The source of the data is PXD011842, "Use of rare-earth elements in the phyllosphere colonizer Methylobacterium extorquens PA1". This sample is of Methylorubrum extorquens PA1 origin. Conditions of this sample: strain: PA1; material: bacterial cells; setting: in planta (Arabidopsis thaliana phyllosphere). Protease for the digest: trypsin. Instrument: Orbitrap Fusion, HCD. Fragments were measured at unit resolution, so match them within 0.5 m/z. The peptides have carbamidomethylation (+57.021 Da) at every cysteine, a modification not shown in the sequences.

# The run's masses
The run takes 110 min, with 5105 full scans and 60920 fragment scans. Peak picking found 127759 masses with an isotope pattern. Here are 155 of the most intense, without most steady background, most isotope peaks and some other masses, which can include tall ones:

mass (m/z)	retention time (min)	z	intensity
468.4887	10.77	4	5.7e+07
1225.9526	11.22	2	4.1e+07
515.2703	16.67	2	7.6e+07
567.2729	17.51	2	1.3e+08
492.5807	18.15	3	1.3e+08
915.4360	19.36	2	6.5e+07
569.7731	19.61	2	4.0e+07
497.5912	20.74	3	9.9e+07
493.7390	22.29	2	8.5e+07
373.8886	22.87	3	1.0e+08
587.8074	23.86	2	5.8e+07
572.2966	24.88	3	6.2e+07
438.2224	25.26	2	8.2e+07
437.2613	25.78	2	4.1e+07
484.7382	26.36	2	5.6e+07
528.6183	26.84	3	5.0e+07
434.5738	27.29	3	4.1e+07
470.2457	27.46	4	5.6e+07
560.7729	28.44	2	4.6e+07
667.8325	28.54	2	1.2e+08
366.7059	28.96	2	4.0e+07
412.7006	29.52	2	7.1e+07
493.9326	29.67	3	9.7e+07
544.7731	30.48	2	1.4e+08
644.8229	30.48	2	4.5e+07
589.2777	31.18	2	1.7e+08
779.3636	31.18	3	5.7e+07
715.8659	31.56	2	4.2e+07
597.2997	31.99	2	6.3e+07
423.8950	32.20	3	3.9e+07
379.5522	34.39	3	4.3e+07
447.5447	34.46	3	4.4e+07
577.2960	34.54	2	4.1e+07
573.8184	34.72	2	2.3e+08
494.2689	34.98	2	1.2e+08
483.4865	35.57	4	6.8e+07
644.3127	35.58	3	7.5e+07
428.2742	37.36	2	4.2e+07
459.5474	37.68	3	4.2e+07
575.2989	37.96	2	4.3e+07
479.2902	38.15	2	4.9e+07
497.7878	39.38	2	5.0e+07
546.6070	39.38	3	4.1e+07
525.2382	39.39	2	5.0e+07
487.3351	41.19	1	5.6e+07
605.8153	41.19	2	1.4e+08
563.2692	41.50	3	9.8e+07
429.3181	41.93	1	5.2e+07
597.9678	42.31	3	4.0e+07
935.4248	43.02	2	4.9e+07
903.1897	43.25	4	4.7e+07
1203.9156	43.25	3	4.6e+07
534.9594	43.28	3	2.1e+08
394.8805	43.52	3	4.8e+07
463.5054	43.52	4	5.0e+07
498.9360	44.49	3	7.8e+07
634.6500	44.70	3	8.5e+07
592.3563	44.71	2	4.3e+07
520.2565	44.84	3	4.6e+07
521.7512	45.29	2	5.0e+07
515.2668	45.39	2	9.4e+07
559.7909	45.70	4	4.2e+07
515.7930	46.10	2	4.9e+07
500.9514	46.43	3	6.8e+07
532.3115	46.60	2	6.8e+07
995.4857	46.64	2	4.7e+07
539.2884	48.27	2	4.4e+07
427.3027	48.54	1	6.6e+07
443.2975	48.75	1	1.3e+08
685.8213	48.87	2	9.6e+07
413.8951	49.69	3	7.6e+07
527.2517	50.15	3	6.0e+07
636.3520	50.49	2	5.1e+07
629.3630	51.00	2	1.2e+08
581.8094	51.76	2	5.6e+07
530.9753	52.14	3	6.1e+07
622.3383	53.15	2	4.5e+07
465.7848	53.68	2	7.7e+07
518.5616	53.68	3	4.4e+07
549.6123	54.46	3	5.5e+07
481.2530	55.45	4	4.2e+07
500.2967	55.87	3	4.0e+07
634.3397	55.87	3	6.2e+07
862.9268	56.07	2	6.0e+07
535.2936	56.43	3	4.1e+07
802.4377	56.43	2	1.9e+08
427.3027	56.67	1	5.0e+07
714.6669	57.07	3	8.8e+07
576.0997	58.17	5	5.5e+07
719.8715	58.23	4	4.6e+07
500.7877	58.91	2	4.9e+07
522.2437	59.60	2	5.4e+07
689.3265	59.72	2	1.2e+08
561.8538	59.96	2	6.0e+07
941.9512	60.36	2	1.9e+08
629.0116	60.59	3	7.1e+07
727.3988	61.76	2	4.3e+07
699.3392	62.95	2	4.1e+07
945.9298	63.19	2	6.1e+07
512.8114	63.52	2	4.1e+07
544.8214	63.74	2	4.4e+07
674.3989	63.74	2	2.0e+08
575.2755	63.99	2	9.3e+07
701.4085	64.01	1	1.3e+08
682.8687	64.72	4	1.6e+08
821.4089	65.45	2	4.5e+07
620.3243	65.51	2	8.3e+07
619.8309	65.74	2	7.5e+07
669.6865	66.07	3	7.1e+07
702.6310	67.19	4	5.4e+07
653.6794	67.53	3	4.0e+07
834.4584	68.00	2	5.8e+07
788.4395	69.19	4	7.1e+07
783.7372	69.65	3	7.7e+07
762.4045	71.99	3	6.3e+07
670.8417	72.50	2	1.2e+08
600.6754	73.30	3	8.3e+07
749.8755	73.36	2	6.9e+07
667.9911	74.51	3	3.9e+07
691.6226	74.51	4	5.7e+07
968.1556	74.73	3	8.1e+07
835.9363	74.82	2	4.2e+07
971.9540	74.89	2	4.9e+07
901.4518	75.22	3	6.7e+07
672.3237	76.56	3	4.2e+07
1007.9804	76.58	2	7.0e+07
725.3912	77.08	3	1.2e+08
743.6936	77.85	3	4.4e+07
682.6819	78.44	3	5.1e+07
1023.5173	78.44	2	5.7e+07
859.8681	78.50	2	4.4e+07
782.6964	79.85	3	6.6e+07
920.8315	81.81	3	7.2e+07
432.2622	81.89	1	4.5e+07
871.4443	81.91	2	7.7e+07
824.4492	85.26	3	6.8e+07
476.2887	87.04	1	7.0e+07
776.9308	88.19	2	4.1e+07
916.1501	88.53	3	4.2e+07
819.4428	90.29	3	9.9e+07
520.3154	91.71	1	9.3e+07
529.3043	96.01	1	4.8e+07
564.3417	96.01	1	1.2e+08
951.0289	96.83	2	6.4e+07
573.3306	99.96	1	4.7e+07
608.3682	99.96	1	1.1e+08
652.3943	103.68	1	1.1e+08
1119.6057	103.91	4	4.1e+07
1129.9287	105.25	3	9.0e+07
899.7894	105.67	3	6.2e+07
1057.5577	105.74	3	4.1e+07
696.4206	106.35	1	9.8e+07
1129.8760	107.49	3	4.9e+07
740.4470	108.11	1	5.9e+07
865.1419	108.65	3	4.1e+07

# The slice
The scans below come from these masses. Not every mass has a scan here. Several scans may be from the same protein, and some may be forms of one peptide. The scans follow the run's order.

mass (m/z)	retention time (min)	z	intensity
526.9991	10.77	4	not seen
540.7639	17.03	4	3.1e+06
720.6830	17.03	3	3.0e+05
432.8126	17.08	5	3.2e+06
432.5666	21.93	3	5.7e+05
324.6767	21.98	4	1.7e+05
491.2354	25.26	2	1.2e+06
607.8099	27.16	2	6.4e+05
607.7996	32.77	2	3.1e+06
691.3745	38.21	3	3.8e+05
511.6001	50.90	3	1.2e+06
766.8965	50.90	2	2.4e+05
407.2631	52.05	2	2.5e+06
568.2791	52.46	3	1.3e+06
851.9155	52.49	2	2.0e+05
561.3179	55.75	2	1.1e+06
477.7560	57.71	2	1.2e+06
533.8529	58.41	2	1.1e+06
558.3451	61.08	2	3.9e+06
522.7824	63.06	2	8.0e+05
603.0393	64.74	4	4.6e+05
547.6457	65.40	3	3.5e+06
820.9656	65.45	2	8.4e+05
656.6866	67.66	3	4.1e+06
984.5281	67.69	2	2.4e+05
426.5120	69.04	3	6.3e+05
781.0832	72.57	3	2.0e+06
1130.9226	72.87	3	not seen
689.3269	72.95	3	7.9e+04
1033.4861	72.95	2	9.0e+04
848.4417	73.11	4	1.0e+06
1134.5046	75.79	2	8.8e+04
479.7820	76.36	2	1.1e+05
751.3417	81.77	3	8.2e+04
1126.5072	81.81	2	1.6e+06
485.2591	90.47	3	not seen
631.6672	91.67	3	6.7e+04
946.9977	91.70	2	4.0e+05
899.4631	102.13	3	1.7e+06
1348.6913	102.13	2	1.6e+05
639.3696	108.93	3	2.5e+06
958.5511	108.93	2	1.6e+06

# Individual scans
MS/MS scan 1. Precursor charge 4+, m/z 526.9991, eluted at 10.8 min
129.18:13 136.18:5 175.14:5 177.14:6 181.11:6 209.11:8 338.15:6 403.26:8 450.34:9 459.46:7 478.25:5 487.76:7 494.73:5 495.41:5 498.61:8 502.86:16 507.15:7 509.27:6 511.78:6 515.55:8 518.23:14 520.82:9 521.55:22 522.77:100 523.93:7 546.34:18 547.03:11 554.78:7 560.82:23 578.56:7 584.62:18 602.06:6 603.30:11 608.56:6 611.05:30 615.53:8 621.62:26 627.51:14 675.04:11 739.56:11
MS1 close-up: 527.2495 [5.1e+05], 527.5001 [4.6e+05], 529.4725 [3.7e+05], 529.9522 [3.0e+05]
Putative IDs:
1) QPEATTEKESSSERPEGSR, probability 0.99
Protein: Putative hydrolase (TK0001_1400, A0A1P8QPI9, Methylorubrum extorquens)
Peak assignments:
- y1, 175.14
- y8(2+), 459.46
- y9(2+), 502.86
- y10(2+), 546.34
- y11(2+), 611.05
- y12(2+), 675.04
- y13(2+), 739.56
- y15(3+), 560.82
- y16(3+), 584.62
- y17(3+), 627.51
- b2-17, 209.11
- b3-17, 338.15
- b5-18, 509.27
- p-18(4+), 522.77

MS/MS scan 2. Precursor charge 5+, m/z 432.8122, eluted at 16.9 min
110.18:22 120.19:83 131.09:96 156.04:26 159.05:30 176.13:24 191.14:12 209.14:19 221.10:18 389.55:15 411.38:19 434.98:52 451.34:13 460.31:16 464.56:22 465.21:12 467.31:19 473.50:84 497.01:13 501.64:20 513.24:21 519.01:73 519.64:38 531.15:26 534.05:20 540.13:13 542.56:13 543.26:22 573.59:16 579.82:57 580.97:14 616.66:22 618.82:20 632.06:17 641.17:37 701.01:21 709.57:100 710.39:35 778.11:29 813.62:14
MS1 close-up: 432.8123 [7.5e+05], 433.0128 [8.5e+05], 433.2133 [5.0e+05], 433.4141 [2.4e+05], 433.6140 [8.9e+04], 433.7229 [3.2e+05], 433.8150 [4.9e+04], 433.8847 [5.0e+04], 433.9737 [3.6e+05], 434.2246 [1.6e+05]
Putative IDs:
1) SAFTQAHGEAPRPNRPGTEH, probability 0.99
Protein: Uncharacterized protein (BK022_12880, A0A1S1P6W1, Methylorubrum extorquens)
Peak assignments:
- y1, 156.04
- y5, 540.13
- y11(2+), 616.66
- y11(3+), 411.38
- y13(2+), 709.57
- y13(3+), 473.50
- y14(2+), 778.11
- y14(3+), 519.01
- y15(2+), 813.62
- b2, 159.05
- b9(2+), 465.21
- b16(3+), 573.59
- a2, 131.09
- immonium H, 110.18
- immonium F, 120.19

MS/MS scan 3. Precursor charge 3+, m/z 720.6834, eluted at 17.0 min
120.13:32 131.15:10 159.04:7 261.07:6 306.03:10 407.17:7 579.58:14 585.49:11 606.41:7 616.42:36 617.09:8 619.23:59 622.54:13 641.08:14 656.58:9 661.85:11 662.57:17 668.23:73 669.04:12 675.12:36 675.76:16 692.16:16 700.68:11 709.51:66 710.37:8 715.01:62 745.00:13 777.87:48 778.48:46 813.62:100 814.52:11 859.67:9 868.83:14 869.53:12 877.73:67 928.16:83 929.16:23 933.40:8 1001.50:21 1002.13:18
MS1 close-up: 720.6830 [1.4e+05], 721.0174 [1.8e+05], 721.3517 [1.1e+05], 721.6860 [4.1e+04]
The same neutral mass as scan 2, at another charge and at about the same time. Shared peaks include scan 2's b2, y11(2+), y13(2+), y14(2+) and y15(2+).
Putative IDs:
1) SAFTQAHGEAPRPNRPGTEH, probability 0.90
Protein: Uncharacterized protein (BK022_12880, A0A1S1P6W1, Methylorubrum extorquens)
Peak assignments:
- y11(2+), 616.42
- y13(2+), 709.51
- y14(2+), 777.87
- y15(2+), 813.62
- y16(2+), 877.73
- y16(3+), 585.49
- y17(2+), 928.16
- y17(3+), 619.23
- y18(2+), 1001.50
- y18(3+), 668.23
- b2, 159.04
- b3, 306.03
- b4, 407.17
- b6, 606.41
- b13(2+), 675.76
- b16(2+), 859.67
- a2, 131.15
- p-18(3+), 715.01
- immonium F, 120.13

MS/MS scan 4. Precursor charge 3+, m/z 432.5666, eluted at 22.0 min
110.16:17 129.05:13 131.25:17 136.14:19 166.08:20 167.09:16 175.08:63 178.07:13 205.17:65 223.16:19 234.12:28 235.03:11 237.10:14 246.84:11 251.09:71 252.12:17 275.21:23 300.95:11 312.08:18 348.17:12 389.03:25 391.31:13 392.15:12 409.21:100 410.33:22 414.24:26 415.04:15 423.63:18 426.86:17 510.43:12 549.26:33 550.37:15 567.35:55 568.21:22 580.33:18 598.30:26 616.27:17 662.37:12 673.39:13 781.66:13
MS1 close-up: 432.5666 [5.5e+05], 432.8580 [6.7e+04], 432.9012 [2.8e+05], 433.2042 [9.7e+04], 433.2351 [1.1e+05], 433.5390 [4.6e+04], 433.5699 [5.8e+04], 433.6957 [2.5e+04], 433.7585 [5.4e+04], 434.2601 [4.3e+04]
Putative IDs:
1) LHYTTLGTPHR, probability 0.99
Protein: Putative hydrolase (TK0001_1400, A0A1P8QPI9, Methylorubrum extorquens)
Peak assignments:
- y1, 175.08
- y2, 312.08
- y3, 409.21
- y3(2+), 205.17
- y5, 567.35
- y7(2+), 391.31
- b2, 251.09
- b3, 414.24
- b5, 616.27
- y5-18(2+), 275.21
- y6-18, 662.37
- b5-18, 598.30
- a2, 223.16
- p-18(3+), 426.86
- immonium H, 110.16
- immonium Y, 136.14
- y3+i, 410.33
- y5+i, 568.21

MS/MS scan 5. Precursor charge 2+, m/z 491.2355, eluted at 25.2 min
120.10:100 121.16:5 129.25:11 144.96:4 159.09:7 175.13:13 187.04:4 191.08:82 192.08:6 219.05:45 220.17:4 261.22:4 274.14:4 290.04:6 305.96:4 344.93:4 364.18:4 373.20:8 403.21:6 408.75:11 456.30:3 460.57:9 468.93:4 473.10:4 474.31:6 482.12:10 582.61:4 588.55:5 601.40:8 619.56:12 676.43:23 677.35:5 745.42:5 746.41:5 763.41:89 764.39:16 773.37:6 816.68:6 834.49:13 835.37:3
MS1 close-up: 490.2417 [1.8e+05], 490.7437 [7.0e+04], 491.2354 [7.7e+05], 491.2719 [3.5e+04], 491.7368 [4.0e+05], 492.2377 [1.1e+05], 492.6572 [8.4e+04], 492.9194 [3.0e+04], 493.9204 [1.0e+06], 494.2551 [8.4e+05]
Putative IDs:
1) FASGESLDR, probability 0.99
Protein: Putative hydrolase (TK0001_1400, A0A1P8QPI9, Methylorubrum extorquens)
Peak assignments:
- y1, 175.13
- y2, 290.04
- y3, 403.21
- y5, 619.56
- y6, 676.43
- y7, 763.41
- y8, 834.49
- b2, 219.05
- y5-18, 601.40
- y7-18, 745.42
- y7-18(2+), 373.20
- y8-18(2+), 408.75
- b5-18, 474.31
- a2, 191.08
- p-18(2+), 482.12
- y6+i, 677.35
- y7+i, 764.39
- y8+i, 835.37

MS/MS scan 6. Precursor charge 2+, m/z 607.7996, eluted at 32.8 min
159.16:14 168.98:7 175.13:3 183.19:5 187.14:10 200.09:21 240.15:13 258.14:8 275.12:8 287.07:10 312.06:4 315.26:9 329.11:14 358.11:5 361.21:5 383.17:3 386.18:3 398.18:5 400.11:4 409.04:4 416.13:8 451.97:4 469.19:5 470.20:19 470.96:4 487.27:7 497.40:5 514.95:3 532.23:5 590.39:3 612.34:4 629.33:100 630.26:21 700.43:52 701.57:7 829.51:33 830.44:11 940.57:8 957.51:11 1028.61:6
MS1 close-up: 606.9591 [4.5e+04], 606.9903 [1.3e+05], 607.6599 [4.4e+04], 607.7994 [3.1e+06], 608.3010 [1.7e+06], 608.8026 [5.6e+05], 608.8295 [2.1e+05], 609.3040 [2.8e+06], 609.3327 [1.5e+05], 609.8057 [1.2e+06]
Putative IDs:
1) VSAQEAPGNWR, probability 0.99
Protein: Solute-binding protein family 5 domain-containing protein (BK022_12295, A0A1S1P5A6, Methylorubrum extorquens)
Peak assignments:
- y1, 175.13
- y2, 361.21
- y4, 532.23
- y5, 629.33
- y5(2+), 315.26
- y6, 700.43
- y7, 829.51
- y8, 957.51
- y9, 1028.61
- y9(2+), 514.95
- b2, 187.14
- b3, 258.14
- b4, 386.18
- y5-17, 612.34
- y8-17, 940.57
- y8-18(2+), 470.20
- b3-18, 240.15
- b5-18, 497.40
- a5, 487.27
- y5+i, 630.26
- y6+i, 701.57
- y7+i, 830.44

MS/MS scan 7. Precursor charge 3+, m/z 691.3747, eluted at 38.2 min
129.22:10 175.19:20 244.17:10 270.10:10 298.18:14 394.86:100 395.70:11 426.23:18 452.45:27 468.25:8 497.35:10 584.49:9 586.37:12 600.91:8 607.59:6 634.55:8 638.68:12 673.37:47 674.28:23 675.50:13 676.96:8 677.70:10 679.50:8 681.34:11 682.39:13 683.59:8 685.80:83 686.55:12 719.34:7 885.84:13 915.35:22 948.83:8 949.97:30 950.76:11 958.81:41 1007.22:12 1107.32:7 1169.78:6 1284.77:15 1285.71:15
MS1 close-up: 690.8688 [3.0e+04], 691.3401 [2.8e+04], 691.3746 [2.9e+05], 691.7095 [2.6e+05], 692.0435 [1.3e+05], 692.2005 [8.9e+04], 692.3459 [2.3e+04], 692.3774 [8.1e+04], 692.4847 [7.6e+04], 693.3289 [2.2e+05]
Putative IDs:
1) RSPVVVLTTTDDSREIQR, probability 0.99
Protein: Response regulator (BK022_04160, A0A1S1PAL1, Methylorubrum extorquens)
Peak assignments:
- y1, 175.19
- y6(2+), 394.86
- y7(2+), 452.45
- y16(2+), 915.35
- y17(2+), 958.81
- b2, 244.17
- b5(2+), 270.10
- b6, 638.68
- b11, 1169.78
- b12, 1284.77
- b16(2+), 885.84
- b17(2+), 949.97
- b9-18(2+), 468.25
- b13-18(2+), 677.70
- a1, 129.22
- p-18(3+), 685.80
- b12+i, 1285.71

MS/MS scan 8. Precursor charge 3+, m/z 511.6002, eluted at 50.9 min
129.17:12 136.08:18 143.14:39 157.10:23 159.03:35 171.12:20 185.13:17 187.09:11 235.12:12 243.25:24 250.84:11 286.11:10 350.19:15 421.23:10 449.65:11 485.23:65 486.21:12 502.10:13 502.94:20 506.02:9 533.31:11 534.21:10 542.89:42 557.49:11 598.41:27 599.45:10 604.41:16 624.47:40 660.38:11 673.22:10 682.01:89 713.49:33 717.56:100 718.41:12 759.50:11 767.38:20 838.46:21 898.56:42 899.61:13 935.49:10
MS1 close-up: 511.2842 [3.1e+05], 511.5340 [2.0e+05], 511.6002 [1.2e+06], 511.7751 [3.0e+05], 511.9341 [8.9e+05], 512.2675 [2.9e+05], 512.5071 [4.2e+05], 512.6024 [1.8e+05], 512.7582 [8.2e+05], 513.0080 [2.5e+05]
Putative IDs:
1) VADYWGKDLPVNR, probability 0.99
Protein: Solute-binding protein family 5 domain-containing protein (BK022_12295, A0A1S1P5A6, Methylorubrum extorquens)
Peak assignments:
- y4, 485.23
- y4(2+), 243.25
- y5, 598.41
- y6, 713.49
- y8, 898.56
- y9(2+), 542.89
- y10(2+), 624.47
- y11(2+), 682.01
- y12(2+), 717.56
- b2, 171.12
- b3, 286.11
- b8, 935.49
- y1-18, 157.10
- a2, 143.14
- y7(2+) or a4, 421.23
- p-18(3+), 506.02
- immonium Y, 136.08
- immonium W, 159.03
- y4+i, 486.21
- y5+i, 599.45
- y8+i, 899.61

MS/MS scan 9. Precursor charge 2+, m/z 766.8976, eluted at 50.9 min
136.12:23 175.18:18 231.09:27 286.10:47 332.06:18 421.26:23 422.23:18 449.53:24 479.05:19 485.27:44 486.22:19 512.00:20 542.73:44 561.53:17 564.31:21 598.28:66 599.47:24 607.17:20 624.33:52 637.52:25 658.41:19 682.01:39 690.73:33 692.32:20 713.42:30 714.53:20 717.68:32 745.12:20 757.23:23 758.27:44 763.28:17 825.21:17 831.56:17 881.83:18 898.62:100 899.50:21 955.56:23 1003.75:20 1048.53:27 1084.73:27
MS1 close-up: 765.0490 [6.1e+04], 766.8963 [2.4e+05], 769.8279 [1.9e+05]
The same neutral mass as scan 8, at another charge and at about the same time. The peaks in common include that scan's y4, y5, y6, y8, y9(2+), y10(2+), y11(2+) and y12(2+).
Putative IDs:
1) VADYWGKDLPVNR, probability 0.99
Protein: Solute-binding protein family 5 domain-containing protein (BK022_12295, A0A1S1P5A6, Methylorubrum extorquens)
Peak assignments:
- y1, 175.18
- y4, 485.27
- y5, 598.28
- y6, 713.42
- y8, 898.62
- y9, 1084.73
- y9(2+), 542.73
- y10(2+), 624.33
- y11(2+), 682.01
- y12(2+), 717.68
- b3, 286.10
- b6, 692.32
- b9, 1048.53
- a5, 607.17
- a4 or y7(2+), 421.26
- p-18(2+), 758.27
- immonium Y, 136.12
- y4+i, 486.22
- y5+i, 599.47
- y8+i, 899.50

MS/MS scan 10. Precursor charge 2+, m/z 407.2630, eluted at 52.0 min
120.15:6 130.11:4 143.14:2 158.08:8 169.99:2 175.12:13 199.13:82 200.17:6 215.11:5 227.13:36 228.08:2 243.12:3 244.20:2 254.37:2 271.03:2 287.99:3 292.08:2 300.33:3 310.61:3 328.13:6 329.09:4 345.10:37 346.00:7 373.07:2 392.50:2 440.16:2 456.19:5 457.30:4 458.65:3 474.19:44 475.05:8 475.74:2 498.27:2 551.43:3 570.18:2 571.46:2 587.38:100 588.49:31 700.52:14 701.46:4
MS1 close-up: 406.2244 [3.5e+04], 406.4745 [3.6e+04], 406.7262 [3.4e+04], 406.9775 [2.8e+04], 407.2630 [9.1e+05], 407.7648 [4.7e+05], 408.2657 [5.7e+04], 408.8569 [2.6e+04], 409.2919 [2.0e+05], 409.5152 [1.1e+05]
Putative IDs:
1) LLIEGIR, probability 0.50
2) LILEGLR, probability 0.50
Mass alone cannot separate the I and L versions.
Protein: Putative hydrolase (TK0001_1400, A0A1P8QPI9, Methylorubrum extorquens)
Peak assignments (top candidate):
- y1, 175.12
- y2, 287.99
- y3, 345.10
- y4, 474.19
- y5, 587.38
- y6, 700.52
- b2, 227.13
- y1-17, 158.08
- y3-17, 328.13
- y4-18, 456.19
- a2, 199.13
- y4+i, 475.05
- y5+i, 588.49
- y6+i, 701.46

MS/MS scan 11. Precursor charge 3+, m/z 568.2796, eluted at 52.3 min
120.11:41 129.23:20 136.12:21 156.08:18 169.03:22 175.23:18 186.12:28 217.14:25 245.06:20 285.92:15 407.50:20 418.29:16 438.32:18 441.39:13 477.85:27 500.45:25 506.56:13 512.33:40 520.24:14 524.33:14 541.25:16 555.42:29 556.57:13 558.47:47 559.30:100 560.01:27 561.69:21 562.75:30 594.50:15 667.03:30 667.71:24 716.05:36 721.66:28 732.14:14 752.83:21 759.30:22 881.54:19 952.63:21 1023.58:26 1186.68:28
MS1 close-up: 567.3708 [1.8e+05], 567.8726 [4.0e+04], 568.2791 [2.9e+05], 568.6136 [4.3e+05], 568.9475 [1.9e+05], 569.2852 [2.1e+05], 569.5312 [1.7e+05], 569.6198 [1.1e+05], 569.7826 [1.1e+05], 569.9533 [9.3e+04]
Putative IDs:
1) ANSPFYAAYYHTVAK, probability 0.99
Protein: Solute-binding protein family 5 domain-containing protein (BK022_12295, A0A1S1P5A6, Methylorubrum extorquens)
Peak assignments:
- y4, 418.29
- y5, 555.42
- y7, 881.54
- y7(2+), 441.39
- y8, 952.63
- y9, 1023.58
- y9(2+), 512.33
- y10, 1186.68
- y11(2+), 667.03
- y12(2+), 716.05
- y12(3+), 477.85
- y13(2+), 759.30
- b2, 186.12
- y1-18, 129.23
- p-18(3+), 562.75
- immonium F, 120.11
- immonium Y, 136.12
- y5+i, 556.57

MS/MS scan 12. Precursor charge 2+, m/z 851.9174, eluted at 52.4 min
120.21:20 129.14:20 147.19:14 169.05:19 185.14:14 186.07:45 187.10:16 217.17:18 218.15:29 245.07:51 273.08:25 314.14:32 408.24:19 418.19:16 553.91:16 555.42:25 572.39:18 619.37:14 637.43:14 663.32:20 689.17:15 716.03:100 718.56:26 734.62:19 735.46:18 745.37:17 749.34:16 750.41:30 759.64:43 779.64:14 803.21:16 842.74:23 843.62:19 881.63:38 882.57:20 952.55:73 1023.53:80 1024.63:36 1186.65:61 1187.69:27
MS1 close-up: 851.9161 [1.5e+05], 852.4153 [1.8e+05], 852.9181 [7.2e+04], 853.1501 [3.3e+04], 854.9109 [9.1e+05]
The same neutral mass as scan 11, in a different charge state and at about the same time. Recurring here: that scan's y4, y5, y7, y8, y9, y10, y12(2+) and y13(2+).
Putative IDs:
1) ANSPFYAAYYHTVAK, probability 0.99
Protein: Solute-binding protein family 5 domain-containing protein (BK022_12295, A0A1S1P5A6, Methylorubrum extorquens)
Peak assignments:
- y1, 147.19
- y2, 218.15
- y4, 418.19
- y5, 555.42
- y6, 718.56
- y7, 881.63
- y8, 952.55
- y9, 1023.53
- y10, 1186.65
- y12(2+), 716.03
- y13(2+), 759.64
- b2, 186.07
- b3, 273.08
- y1-18, 129.14
- b2-17, 169.05
- b6-17, 663.32
- a3, 245.07
- p-18(2+), 842.74
- immonium F, 120.21
- y7+i, 882.57
- y9+i, 1024.63
- y10+i, 1187.69

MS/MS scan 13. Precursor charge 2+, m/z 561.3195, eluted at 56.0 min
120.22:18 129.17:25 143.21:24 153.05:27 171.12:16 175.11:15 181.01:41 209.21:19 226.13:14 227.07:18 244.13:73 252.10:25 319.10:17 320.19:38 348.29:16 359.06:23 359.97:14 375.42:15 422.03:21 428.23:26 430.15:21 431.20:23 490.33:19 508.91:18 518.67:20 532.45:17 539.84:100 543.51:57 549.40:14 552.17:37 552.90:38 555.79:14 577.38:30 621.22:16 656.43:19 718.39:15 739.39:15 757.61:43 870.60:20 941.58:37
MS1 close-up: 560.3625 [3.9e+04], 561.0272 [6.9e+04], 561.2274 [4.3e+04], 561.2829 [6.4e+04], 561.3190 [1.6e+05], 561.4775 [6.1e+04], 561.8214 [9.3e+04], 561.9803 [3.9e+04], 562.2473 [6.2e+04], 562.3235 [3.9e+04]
Putative IDs:
1) [+43.0058]-HALTLLGEPK, probability 0.85
2) something else, probability 0.15
Protein: Solute-binding protein family 5 domain-containing protein (BK022_12295, A0A1S1P5A6, Methylorubrum extorquens)
Peak assignments:
- y2, 244.13
- y4, 430.15
- y5, 543.51
- y6, 656.43
- y7, 757.61
- y8, 870.60
- y9, 941.58
- b1, 181.01
- b2, 252.10
- b7(2+), 375.42
- y1-18, 129.17
- y2-18, 226.13
- y2-17, 227.07
- y7-18, 739.39
- a1, 153.05
- p-18(2+), 552.17

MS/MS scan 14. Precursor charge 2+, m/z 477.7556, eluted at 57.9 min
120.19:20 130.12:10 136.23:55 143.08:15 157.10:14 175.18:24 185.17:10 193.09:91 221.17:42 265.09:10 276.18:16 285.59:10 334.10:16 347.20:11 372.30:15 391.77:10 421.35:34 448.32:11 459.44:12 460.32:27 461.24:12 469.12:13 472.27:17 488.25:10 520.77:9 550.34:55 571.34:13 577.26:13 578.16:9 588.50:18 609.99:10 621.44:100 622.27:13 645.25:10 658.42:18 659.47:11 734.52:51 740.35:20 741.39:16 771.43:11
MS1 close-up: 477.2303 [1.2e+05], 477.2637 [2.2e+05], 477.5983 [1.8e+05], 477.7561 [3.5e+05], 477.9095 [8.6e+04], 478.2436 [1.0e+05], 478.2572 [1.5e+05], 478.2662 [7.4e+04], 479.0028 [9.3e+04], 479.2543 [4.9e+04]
Putative IDs:
1) GYLAEFVR, probability 0.99
Protein: Putative hydrolase (TK0001_1400, A0A1P8QPI9, Methylorubrum extorquens)
Peak assignments:
- y1, 175.18
- y3, 421.35
- y4, 550.34
- y5, 621.44
- y6, 734.52
- b2, 221.17
- b3, 334.10
- y1-18, 157.10
- a2, 193.09
- immonium F, 120.19
- immonium Y, 136.23
- y5+i, 622.27

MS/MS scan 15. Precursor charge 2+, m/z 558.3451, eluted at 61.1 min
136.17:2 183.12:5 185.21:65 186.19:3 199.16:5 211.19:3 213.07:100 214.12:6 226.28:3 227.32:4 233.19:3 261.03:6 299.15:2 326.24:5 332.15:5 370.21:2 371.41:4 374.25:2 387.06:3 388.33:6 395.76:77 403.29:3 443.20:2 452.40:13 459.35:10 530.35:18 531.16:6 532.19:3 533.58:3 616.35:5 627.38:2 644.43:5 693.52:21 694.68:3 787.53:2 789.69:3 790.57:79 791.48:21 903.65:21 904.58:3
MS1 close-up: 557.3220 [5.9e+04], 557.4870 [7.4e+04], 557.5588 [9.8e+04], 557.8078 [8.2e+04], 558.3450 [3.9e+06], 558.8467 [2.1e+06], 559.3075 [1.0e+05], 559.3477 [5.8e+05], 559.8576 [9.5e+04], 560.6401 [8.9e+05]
Putative IDs:
1) VILPYAAQLK, probability 0.99
Protein: Solute-binding protein family 5 domain-containing protein (BK022_12295, A0A1S1P5A6, Methylorubrum extorquens)
Peak assignments:
- y3, 388.33
- y4, 459.35
- y5, 530.35
- y6, 693.52
- y7, 790.57
- y7(2+), 395.76
- y8, 903.65
- y8(2+), 452.40
- b2, 213.07
- b3, 326.24
- y3-18, 370.21
- y3-17, 371.41
- a2, 185.21
- immonium Y, 136.17
- y5+i, 531.16
- y6+i, 694.68
- y7+i, 791.48
- y8+i, 904.58

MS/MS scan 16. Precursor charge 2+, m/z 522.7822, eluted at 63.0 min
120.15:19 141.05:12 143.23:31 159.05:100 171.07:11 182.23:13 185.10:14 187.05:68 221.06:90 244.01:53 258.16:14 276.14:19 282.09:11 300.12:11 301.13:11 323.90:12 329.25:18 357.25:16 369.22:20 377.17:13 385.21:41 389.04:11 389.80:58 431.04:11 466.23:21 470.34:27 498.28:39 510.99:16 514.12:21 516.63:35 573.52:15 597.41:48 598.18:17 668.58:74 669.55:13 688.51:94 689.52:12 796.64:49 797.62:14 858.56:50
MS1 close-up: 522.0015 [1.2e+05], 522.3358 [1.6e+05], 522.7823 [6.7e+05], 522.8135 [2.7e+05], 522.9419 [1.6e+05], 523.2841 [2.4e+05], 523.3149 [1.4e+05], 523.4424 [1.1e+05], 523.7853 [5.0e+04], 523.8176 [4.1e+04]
Putative IDs:
1) DAGIDALIEK, probability 0.99
Protein: Solute-binding protein family 5 domain-containing protein (BK022_12295, A0A1S1P5A6, Methylorubrum extorquens)
Peak assignments:
- y2, 276.14
- y5, 573.52
- y6, 688.51
- y8, 858.56
- b2, 187.05
- b3, 244.01
- b4, 357.25
- y2-18, 258.16
- a2, 159.05
- a4, 329.25
- p-18(2+), 514.12
- y6+i, 689.52

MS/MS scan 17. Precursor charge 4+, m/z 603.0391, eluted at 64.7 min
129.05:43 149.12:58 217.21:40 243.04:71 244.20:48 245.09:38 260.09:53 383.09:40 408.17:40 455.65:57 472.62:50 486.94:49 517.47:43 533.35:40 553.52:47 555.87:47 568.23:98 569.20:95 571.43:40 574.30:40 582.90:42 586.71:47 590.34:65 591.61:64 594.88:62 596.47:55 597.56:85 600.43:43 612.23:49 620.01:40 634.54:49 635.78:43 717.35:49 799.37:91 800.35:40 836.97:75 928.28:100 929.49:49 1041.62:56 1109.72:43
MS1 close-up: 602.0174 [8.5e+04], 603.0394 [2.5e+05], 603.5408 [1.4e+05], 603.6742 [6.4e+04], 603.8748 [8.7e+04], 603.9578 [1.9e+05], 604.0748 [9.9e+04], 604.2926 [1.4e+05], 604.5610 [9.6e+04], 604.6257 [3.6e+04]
Putative IDs:
1) MQPPFHTVSIVMIEDDEGHAR, probability 0.90
Protein: Response regulator (BK022_04160, A0A1S1PAL1, Methylorubrum extorquens)
Peak assignments:
- y3, 383.09
- y7, 799.37
- y8, 928.28
- y9, 1041.62
- y10(2+), 586.71
- b2, 260.09
- y7+i, 800.35

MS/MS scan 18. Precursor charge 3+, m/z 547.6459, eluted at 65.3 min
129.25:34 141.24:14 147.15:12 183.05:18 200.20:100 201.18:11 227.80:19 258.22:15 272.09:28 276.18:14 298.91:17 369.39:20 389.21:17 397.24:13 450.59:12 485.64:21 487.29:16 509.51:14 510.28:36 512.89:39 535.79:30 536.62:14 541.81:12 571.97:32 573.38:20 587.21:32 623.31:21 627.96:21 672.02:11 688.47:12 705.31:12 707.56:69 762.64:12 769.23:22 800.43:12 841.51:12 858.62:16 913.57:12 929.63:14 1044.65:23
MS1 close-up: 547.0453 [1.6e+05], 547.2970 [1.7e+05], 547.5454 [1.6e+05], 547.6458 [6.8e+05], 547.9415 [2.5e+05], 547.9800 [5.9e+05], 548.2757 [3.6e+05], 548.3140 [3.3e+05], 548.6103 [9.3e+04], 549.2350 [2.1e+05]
Against scan 16, this peptide measures about 596.37 Da heavier. Shared peaks include that scan's y2, y5, y6 and y8.
Putative IDs:
1) NIAGIKDAGIDALIEK, probability 0.99
Protein: Solute-binding protein family 5 domain-containing protein (BK022_12295, A0A1S1P5A6, Methylorubrum extorquens)
Peak assignments:
- y1, 147.15
- y2, 276.18
- y3, 389.21
- y5, 573.38
- y6, 688.47
- y8, 858.62
- y9, 929.63
- y10, 1044.65
- y11(2+), 587.21
- y13(2+), 672.02
- y14(2+), 707.56
- y1-18, 129.25
- y2-18, 258.22
- y8-17, 841.51
- a2, 200.20
- p-18(3+), 541.81

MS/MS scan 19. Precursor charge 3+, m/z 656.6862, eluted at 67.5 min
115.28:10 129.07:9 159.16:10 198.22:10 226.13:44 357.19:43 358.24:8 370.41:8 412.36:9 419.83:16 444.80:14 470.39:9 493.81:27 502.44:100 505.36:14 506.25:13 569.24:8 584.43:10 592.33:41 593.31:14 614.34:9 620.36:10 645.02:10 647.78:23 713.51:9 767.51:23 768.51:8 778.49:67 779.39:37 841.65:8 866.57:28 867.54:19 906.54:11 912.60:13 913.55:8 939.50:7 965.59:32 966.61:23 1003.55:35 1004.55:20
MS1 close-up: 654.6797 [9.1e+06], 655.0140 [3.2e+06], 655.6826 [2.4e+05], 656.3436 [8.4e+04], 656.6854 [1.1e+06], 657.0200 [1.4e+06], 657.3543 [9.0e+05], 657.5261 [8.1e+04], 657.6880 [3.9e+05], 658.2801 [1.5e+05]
Putative IDs:
1) ALLAHNFVVPQWSSAATR, probability 0.99
Protein: Solute-binding protein family 5 domain-containing protein (BK022_12295, A0A1S1P5A6, Methylorubrum extorquens)
Peak assignments:
- y5, 505.36
- y6, 592.33
- y7, 778.49
- y8, 906.54
- y9, 1003.55
- y9(2+), 502.44
- b6, 620.36
- b7, 767.51
- b8, 866.57
- b9, 965.59
- immonium W, 159.16
- y6+i, 593.31
- b7+i, 768.51
- y7+i, 779.39
- b8+i, 867.54
- b9+i, 966.61
- y9+i, 1004.55

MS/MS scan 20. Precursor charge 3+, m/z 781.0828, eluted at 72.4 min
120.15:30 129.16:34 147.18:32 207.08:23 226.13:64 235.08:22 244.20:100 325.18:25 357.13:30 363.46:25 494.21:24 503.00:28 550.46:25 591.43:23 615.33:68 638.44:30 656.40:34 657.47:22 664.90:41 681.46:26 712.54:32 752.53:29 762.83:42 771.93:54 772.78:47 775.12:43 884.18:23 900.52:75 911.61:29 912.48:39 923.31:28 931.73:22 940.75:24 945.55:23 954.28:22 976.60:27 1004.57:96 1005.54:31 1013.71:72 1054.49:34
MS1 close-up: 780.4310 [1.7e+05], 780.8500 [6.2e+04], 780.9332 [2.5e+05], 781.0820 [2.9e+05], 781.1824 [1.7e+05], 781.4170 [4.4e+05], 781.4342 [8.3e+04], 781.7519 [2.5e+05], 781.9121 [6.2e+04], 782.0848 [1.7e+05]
Putative IDs:
1) FSEAGNRELPQVLGQMQVLPK, probability 0.99
Protein: Solute-binding protein family 5 domain-containing protein (BK022_12295, A0A1S1P5A6, Methylorubrum extorquens)
Peak assignments:
- y1, 147.18
- y2, 244.20
- y3, 357.13
- y8, 900.52
- y9, 1013.71
- y17(2+), 954.28
- y19(2+), 1054.49
- b2, 235.08
- b9, 1004.57
- b9(2+), 503.00
- b11(2+), 615.33
- b12(2+), 664.90
- y1-18, 129.16
- y2-18, 226.13
- b13-18(2+), 712.54
- a2, 207.08
- a9, 976.60
- p-18(3+), 775.12
- immonium F, 120.15
- b9+i, 1005.54

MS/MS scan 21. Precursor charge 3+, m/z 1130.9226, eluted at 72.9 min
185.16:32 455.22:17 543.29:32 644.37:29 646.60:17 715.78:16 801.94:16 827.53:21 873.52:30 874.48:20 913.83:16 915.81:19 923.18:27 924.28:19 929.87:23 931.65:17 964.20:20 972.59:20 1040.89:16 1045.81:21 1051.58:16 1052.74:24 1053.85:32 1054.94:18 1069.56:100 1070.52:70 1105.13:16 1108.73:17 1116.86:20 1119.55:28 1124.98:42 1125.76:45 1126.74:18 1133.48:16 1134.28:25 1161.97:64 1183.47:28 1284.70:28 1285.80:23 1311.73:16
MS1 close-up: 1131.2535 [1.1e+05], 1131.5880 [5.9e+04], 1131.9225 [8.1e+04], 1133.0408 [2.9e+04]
Putative IDs:
1) VILESVKDKLPGSVFTETYTNPVNDTPEAAR, probability 0.90
Protein: Solute-binding protein family 5 domain-containing protein (BK022_12295, A0A1S1P5A6, Methylorubrum extorquens)
Peak assignments:
- y5, 543.29
- y6, 644.37
- y8, 873.52
- y10, 1069.56
- y11, 1183.47
- y12, 1284.70
- y21(2+), 1133.48
- y24(2+), 1311.73
- b4, 455.22
- b10, 1125.76
- b19(2+), 1053.85
- b21(2+), 1161.97
- y10-18, 1051.58
- b10-17, 1108.73
- a2, 185.16
- y9 or b18(2+), 972.59
- p-18(3+), 1124.98
- y8+i, 874.48
- y10+i, 1070.52
- b10+i, 1126.74
- y12+i, 1285.80

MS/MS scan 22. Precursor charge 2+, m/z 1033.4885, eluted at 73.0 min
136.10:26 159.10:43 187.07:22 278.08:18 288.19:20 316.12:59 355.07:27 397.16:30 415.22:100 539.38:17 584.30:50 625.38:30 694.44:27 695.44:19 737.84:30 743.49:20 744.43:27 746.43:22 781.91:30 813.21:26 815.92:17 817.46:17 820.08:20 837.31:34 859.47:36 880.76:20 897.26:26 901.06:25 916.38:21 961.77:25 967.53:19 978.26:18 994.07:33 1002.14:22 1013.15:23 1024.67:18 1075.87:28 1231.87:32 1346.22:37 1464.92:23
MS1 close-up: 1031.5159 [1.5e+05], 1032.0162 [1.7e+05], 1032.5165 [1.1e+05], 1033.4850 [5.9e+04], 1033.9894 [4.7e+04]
Putative IDs:
1) SVEVVYQWSEDCPGAALR, probability 0.99
Protein: DUF4926 domain-containing protein (BK022_20720, A0A1S1NWY1, Methylorubrum extorquens)
Peak assignments:
- y6, 584.30
- y7, 744.43
- y8, 859.47
- b2, 187.07
- b3, 316.12
- b4, 415.22
- y14-18(2+), 817.46
- b4-18, 397.16
- y2 or a3, 288.19
- p-18(2+), 1024.67
- immonium Y, 136.10

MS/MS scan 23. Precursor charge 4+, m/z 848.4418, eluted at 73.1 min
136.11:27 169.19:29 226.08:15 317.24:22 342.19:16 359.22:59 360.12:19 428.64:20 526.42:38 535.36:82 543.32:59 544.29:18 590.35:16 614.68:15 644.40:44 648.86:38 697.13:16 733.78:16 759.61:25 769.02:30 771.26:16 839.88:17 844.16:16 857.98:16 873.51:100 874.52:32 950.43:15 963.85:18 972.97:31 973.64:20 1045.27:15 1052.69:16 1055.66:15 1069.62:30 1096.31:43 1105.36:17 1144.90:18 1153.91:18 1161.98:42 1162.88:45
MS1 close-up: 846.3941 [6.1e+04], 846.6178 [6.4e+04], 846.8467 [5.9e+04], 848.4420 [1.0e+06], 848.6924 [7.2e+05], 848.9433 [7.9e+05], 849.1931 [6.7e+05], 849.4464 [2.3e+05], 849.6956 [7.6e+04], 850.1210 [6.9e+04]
Same neutral mass as scan 21, in a different charge state and at about the same time. The peaks in common include scan 21's b21(2+), y5, y6, y8 and y10.
Putative IDs:
1) VILESVKDKLPGSVFTETYTNPVNDTPEAAR, probability 0.90
Protein: Solute-binding protein family 5 domain-containing protein (BK022_12295, A0A1S1P5A6, Methylorubrum extorquens)
Peak assignments:
- y3, 317.24
- y5, 543.32
- y6, 644.40
- y7, 759.61
- y8, 873.51
- y10, 1069.62
- y10(2+), 535.36
- b14(2+), 733.78
- b16(2+), 857.98
- b18(2+), 972.97
- b18(3+), 648.86
- b21(2+), 1161.98
- b19-18(2+), 1045.27
- y17(2+) or b18-18(2+), 963.85
- p-18(4+), 844.16
- immonium Y, 136.11
- y5+i, 544.29
- y8+i, 874.52

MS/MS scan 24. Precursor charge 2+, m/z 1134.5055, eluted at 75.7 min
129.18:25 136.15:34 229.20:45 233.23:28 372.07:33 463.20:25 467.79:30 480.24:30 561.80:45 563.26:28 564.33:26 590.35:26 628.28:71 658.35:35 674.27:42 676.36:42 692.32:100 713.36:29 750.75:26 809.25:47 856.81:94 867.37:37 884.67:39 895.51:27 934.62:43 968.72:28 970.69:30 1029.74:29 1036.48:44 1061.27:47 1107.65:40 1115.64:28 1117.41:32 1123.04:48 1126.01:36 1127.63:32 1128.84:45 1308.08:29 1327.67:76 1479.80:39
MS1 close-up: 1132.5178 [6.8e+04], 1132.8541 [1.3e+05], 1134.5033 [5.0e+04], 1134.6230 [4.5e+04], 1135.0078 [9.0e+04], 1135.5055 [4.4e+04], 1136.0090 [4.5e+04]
Putative IDs:
1) IDSYFYGSDLASSGLPDGM[+15.9949]EK, probability 0.90
Protein: Solute-binding protein family 5 domain-containing protein (BK022_12295, A0A1S1P5A6, Methylorubrum extorquens)
Peak assignments:
- y4, 480.24
- y6, 692.32
- y10, 1036.48
- y11, 1107.65
- y15, 1479.80
- y17(2+), 895.51
- b2, 229.20
- y1-18, 129.18
- y4-17, 463.20
- immonium Y, 136.15

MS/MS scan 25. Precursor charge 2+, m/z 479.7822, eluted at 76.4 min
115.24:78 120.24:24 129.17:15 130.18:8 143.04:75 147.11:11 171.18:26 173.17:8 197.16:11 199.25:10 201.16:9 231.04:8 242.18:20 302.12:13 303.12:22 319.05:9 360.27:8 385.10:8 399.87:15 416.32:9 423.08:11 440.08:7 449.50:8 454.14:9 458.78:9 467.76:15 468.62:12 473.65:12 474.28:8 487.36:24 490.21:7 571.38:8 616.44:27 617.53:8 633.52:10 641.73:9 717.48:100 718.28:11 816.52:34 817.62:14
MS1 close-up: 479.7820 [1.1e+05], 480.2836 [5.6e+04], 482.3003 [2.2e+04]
Putative IDs:
1) [+43.0058]-VVTEALGVK, probability 0.85
2) something else, probability 0.15
Protein: Putative hydrolase (TK0001_1400, A0A1P8QPI9, Methylorubrum extorquens)
Peak assignments:
- y1, 147.11
- y3, 303.12
- y4, 416.32
- y5, 487.36
- y6, 616.44
- y7, 717.48
- y8, 816.52
- b1, 143.04
- b2, 242.18
- y1-18, 129.17
- a1, 115.24
- y6+i, 617.53
- y7+i, 718.28
- y8+i, 817.62

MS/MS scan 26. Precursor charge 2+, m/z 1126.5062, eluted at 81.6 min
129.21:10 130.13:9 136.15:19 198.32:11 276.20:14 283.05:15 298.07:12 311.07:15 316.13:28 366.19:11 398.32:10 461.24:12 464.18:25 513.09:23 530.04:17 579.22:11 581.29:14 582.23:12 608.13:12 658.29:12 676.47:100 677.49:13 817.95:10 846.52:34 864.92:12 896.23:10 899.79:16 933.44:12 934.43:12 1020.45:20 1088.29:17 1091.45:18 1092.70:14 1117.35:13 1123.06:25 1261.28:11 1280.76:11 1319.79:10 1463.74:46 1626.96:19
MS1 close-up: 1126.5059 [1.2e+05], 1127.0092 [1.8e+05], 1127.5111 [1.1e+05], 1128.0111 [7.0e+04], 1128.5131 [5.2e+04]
Compared with scan 24, the neutral mass is about 16.00 Da lighter. Moved by the same mass: that scan's y4 to 464.18, y6 to 676.47, y11 to 1091.45, y15 to 1463.74.
Putative IDs:
1) IDSYFYGSDLASSGLPDGMEK, probability 0.99
Protein: Solute-binding protein family 5 domain-containing protein (BK022_12295, A0A1S1P5A6, Methylorubrum extorquens)
Peak assignments:
- y2, 276.20
- y4, 464.18
- y5, 579.22
- y6, 676.47
- y11, 1091.45
- y15, 1463.74
- y16, 1626.96
- b3, 316.13
- y1-18, 129.21
- y6-18, 658.29
- b3-18, 298.07
- b4-18, 461.24
- b5-18, 608.13
- y8 or b7, 846.52
- y9 or b8, 933.44
- y10 or a9, 1020.45
- y13 or b12, 1319.79
- p-18(2+), 1117.35
- immonium Y, 136.15
- y6+i, 677.49

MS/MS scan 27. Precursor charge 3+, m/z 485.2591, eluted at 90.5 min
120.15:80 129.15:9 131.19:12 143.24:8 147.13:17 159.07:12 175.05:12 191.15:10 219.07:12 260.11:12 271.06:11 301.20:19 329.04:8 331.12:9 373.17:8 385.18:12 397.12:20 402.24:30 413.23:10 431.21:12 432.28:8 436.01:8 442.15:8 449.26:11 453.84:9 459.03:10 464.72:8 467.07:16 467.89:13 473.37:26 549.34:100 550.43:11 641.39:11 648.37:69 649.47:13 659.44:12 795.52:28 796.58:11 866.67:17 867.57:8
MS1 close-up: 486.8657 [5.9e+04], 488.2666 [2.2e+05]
Putative IDs:
1) GTGIMQAFVFNLR, probability 0.99
Protein: Solute-binding protein family 5 domain-containing protein (BK022_12295, A0A1S1P5A6, Methylorubrum extorquens)
Peak assignments:
- y1, 175.05
- y3, 402.24
- y4, 549.34
- y5, 648.37
- y6, 795.52
- b2, 159.07
- b7, 659.44
- b5-18, 442.15
- a4, 301.20
- immonium F, 120.15
- y4+i, 550.43
- y5+i, 649.47
- y6+i, 796.58

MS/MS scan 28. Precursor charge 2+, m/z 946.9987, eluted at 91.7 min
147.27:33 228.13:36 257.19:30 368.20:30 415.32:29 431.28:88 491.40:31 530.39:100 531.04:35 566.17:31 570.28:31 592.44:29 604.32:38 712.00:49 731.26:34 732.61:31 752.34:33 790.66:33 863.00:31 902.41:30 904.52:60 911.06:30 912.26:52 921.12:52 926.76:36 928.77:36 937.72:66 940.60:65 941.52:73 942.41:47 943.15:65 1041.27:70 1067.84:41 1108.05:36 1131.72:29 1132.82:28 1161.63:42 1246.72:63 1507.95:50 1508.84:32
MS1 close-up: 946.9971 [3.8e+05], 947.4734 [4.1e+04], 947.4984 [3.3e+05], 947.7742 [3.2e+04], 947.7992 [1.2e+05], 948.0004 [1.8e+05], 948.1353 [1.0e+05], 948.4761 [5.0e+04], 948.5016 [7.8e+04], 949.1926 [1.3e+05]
Putative IDs:
1) LGSQGGFDNLNFIVNGLK, probability 0.90
Protein: Solute-binding protein family 5 domain-containing protein (BK022_12295, A0A1S1P5A6, Methylorubrum extorquens)
Peak assignments:
- y1, 147.27
- y4, 431.28
- y5, 530.39
- y7, 790.66
- y8, 904.52
- y10, 1131.72
- y11, 1246.72
- y14, 1507.95
- b4-18, 368.20
- a5, 415.32
- p-18(2+), 937.72
- y14+i, 1508.84

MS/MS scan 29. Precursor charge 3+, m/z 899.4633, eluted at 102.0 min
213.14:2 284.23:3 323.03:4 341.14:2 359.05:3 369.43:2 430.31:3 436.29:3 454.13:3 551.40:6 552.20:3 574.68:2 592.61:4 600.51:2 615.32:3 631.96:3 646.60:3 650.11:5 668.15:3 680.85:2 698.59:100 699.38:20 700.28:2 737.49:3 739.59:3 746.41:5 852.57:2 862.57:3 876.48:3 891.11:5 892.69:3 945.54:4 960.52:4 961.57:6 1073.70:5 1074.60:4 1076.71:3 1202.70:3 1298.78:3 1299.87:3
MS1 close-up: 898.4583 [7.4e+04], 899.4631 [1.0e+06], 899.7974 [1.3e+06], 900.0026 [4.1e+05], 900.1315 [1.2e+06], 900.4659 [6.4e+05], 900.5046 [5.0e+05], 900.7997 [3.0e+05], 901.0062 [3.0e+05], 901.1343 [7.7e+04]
Putative IDs:
1) VLAVNFADDELNPPQLDVMNAALAR, probability 0.99
Protein: Putative hydrolase (TK0001_1400, A0A1P8QPI9, Methylorubrum extorquens)
Peak assignments:
- y4, 430.31
- y6, 615.32
- y7, 746.41
- y9, 960.52
- y10, 1073.70
- y12, 1298.78
- y12(2+), 650.11
- y13(2+), 698.59
- y16(2+), 876.48
- b2, 213.14
- b3, 284.23
- b9, 945.54
- b14-18(2+), 739.59
- y12+i, 1299.87

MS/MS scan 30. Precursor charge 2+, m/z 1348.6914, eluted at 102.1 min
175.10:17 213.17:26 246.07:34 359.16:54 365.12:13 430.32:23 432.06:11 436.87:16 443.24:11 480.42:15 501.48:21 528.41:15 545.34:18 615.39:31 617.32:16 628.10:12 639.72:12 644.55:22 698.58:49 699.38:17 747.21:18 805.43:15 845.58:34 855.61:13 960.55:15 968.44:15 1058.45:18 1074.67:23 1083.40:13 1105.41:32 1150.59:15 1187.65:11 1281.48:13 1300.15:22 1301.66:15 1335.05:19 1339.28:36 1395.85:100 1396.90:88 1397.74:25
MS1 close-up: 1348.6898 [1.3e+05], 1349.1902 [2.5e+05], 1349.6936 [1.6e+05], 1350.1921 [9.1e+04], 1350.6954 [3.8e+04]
The same neutral mass as scan 29, at another charge and at about the same time. The peaks in common include scan 29's b2, y4, y6, y9 and y13(2+).
Putative IDs:
1) VLAVNFADDELNPPQLDVMNAALAR, probability 0.99
Protein: Putative hydrolase (TK0001_1400, A0A1P8QPI9, Methylorubrum extorquens)
Peak assignments:
- y1, 175.10
- y2, 246.07
- y3, 359.16
- y4, 430.32
- y5, 501.48
- y6, 615.39
- y8, 845.58
- y9, 960.55
- y13, 1395.85
- y13(2+), 698.58
- b2, 213.17
- b6, 644.55
- b10, 1074.67
- b11, 1187.65
- b12, 1301.66
- b4-18, 365.12
- b5-17, 480.42
- p-18(2+), 1339.28
- y13+i, 1396.90

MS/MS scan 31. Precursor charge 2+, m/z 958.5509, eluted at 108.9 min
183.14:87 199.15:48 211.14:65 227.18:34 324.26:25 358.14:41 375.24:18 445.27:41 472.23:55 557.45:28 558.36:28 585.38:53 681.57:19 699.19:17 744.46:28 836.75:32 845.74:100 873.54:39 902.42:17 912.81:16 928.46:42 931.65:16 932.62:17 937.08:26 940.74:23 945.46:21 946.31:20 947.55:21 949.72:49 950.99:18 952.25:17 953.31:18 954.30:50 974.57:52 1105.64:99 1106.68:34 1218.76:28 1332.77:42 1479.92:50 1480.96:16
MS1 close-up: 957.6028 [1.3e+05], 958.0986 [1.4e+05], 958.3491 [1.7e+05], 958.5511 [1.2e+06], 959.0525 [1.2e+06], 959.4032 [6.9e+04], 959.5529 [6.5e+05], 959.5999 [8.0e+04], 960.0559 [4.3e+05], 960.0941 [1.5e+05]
Putative IDs:
1) ILPIFNIMTESVLGLQK, probability 0.99
Protein: Putative hydrolase (TK0001_1400, A0A1P8QPI9, Methylorubrum extorquens)
Peak assignments:
- y4, 445.27
- y5, 558.36
- y7, 744.46
- y8, 873.54
- y9, 974.57
- y10, 1105.64
- y11, 1218.76
- y12, 1332.77
- y13, 1479.92
- y15(2+), 845.74
- y16(2+), 902.42
- b2, 227.18
- b3, 324.26
- b6-17, 681.57
- a2, 199.15
- p-18(2+), 949.72
- y10+i, 1106.68
- y13+i, 1480.96

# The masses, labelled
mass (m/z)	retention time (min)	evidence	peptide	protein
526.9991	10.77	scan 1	QPEATTEKESSSERPEGSR	Putative hydrolase (A0A1P8QPI9)
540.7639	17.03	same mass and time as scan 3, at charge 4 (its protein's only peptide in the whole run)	SAFTQAHGEAPRPNRPGTEH	Uncharacterized protein (A0A1S1P6W1) (rests on one peptide)
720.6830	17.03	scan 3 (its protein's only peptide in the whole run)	SAFTQAHGEAPRPNRPGTEH	Uncharacterized protein (A0A1S1P6W1) (rests on one peptide)
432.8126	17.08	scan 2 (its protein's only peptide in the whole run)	SAFTQAHGEAPRPNRPGTEH	Uncharacterized protein (A0A1S1P6W1) (rests on one peptide)
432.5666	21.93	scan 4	LHYTTLGTPHR	Putative hydrolase (A0A1P8QPI9)
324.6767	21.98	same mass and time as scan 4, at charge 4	LHYTTLGTPHR	Putative hydrolase (A0A1P8QPI9)
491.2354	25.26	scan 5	FASGESLDR	Putative hydrolase (A0A1P8QPI9)
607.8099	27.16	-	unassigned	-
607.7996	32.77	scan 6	VSAQEAPGNWR	Solute-binding protein family 5 domain-containing protein (A0A1S1P5A6)
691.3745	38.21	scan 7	RSPVVVLTTTDDSREIQR	Response regulator (A0A1S1PAL1)
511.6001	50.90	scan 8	VADYWGKDLPVNR	Solute-binding protein family 5 domain-containing protein (A0A1S1P5A6)
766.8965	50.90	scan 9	VADYWGKDLPVNR	Solute-binding protein family 5 domain-containing protein (A0A1S1P5A6)
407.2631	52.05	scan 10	LLIEGIR (I or L uncertain)	Putative hydrolase (A0A1P8QPI9)
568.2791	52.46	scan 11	ANSPFYAAYYHTVAK	Solute-binding protein family 5 domain-containing protein (A0A1S1P5A6)
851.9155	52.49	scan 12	ANSPFYAAYYHTVAK	Solute-binding protein family 5 domain-containing protein (A0A1S1P5A6)
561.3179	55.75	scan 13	[+43.0058]-HALTLLGEPK	Solute-binding protein family 5 domain-containing protein (A0A1S1P5A6)
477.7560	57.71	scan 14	GYLAEFVR	Putative hydrolase (A0A1P8QPI9)
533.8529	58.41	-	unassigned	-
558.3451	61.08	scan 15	VILPYAAQLK	Solute-binding protein family 5 domain-containing protein (A0A1S1P5A6)
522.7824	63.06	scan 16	DAGIDALIEK	Solute-binding protein family 5 domain-containing protein (A0A1S1P5A6)
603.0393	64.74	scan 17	MQPPFHTVSIVMIEDDEGHAR	Response regulator (A0A1S1PAL1)
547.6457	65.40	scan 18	NIAGIKDAGIDALIEK	Solute-binding protein family 5 domain-containing protein (A0A1S1P5A6)
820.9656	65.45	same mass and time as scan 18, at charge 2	NIAGIKDAGIDALIEK	Solute-binding protein family 5 domain-containing protein (A0A1S1P5A6)
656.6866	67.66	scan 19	ALLAHNFVVPQWSSAATR	Solute-binding protein family 5 domain-containing protein (A0A1S1P5A6)
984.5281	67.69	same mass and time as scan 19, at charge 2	ALLAHNFVVPQWSSAATR	Solute-binding protein family 5 domain-containing protein (A0A1S1P5A6)
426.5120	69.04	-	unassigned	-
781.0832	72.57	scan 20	FSEAGNRELPQVLGQMQVLPK	Solute-binding protein family 5 domain-containing protein (A0A1S1P5A6)
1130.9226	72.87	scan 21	VILESVKDKLPGSVFTETYTNPVNDTPEAAR	Solute-binding protein family 5 domain-containing protein (A0A1S1P5A6)
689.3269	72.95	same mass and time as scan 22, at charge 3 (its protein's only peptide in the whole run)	SVEVVYQWSEDCPGAALR	DUF4926 domain-containing protein (A0A1S1NWY1) (rests on one peptide)
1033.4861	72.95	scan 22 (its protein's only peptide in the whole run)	SVEVVYQWSEDCPGAALR	DUF4926 domain-containing protein (A0A1S1NWY1) (rests on one peptide)
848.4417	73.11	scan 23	VILESVKDKLPGSVFTETYTNPVNDTPEAAR	Solute-binding protein family 5 domain-containing protein (A0A1S1P5A6)
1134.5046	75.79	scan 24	IDSYFYGSDLASSGLPDGM[+15.9949]EK	Solute-binding protein family 5 domain-containing protein (A0A1S1P5A6)
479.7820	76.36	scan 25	[+43.0058]-VVTEALGVK	Putative hydrolase (A0A1P8QPI9)
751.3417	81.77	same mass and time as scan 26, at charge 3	IDSYFYGSDLASSGLPDGMEK	Solute-binding protein family 5 domain-containing protein (A0A1S1P5A6)
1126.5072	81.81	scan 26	IDSYFYGSDLASSGLPDGMEK	Solute-binding protein family 5 domain-containing protein (A0A1S1P5A6)
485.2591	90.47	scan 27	GTGIMQAFVFNLR	Solute-binding protein family 5 domain-containing protein (A0A1S1P5A6)
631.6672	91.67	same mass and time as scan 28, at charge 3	LGSQGGFDNLNFIVNGLK	Solute-binding protein family 5 domain-containing protein (A0A1S1P5A6)
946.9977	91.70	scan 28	LGSQGGFDNLNFIVNGLK	Solute-binding protein family 5 domain-containing protein (A0A1S1P5A6)
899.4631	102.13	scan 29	VLAVNFADDELNPPQLDVMNAALAR	Putative hydrolase (A0A1P8QPI9)
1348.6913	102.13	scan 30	VLAVNFADDELNPPQLDVMNAALAR	Putative hydrolase (A0A1P8QPI9)
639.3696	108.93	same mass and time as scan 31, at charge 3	ILPIFNIMTESVLGLQK	Putative hydrolase (A0A1P8QPI9)
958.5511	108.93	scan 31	ILPIFNIMTESVLGLQK	Putative hydrolase (A0A1P8QPI9)

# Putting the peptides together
- Scans 1, 4, 5, 10, 14, 25, 29, 30 and 31: 8 peptides of Putative hydrolase (TK0001_1400, A0A1P8QPI9, Methylorubrum extorquens). These scans cover residues 54-62, 65-75, 158-166, 215-221, 241-257, 308-332 and 361-387 of its 387 residues.
- Scans 6, 8, 9, 11, 12, 13, 15, 16, 18, 19, 20, 21, 23, 24, 26, 27 and 28: 13 peptides of Solute-binding protein family 5 domain-containing protein (BK022_12295, A0A1S1P5A6, Methylorubrum extorquens). These scans cover residues 38-58, 81-98, 170-184, 197-217, 262-274, 337-349, 383-434, 479-488, 546-561 and 581-598 of its 637 residues.
- Scans 7 and 17: 2 peptides of Response regulator (BK022_04160, A0A1S1PAL1, Methylorubrum extorquens). These scans cover residues 1-21 and 92-109 of its 148 residues.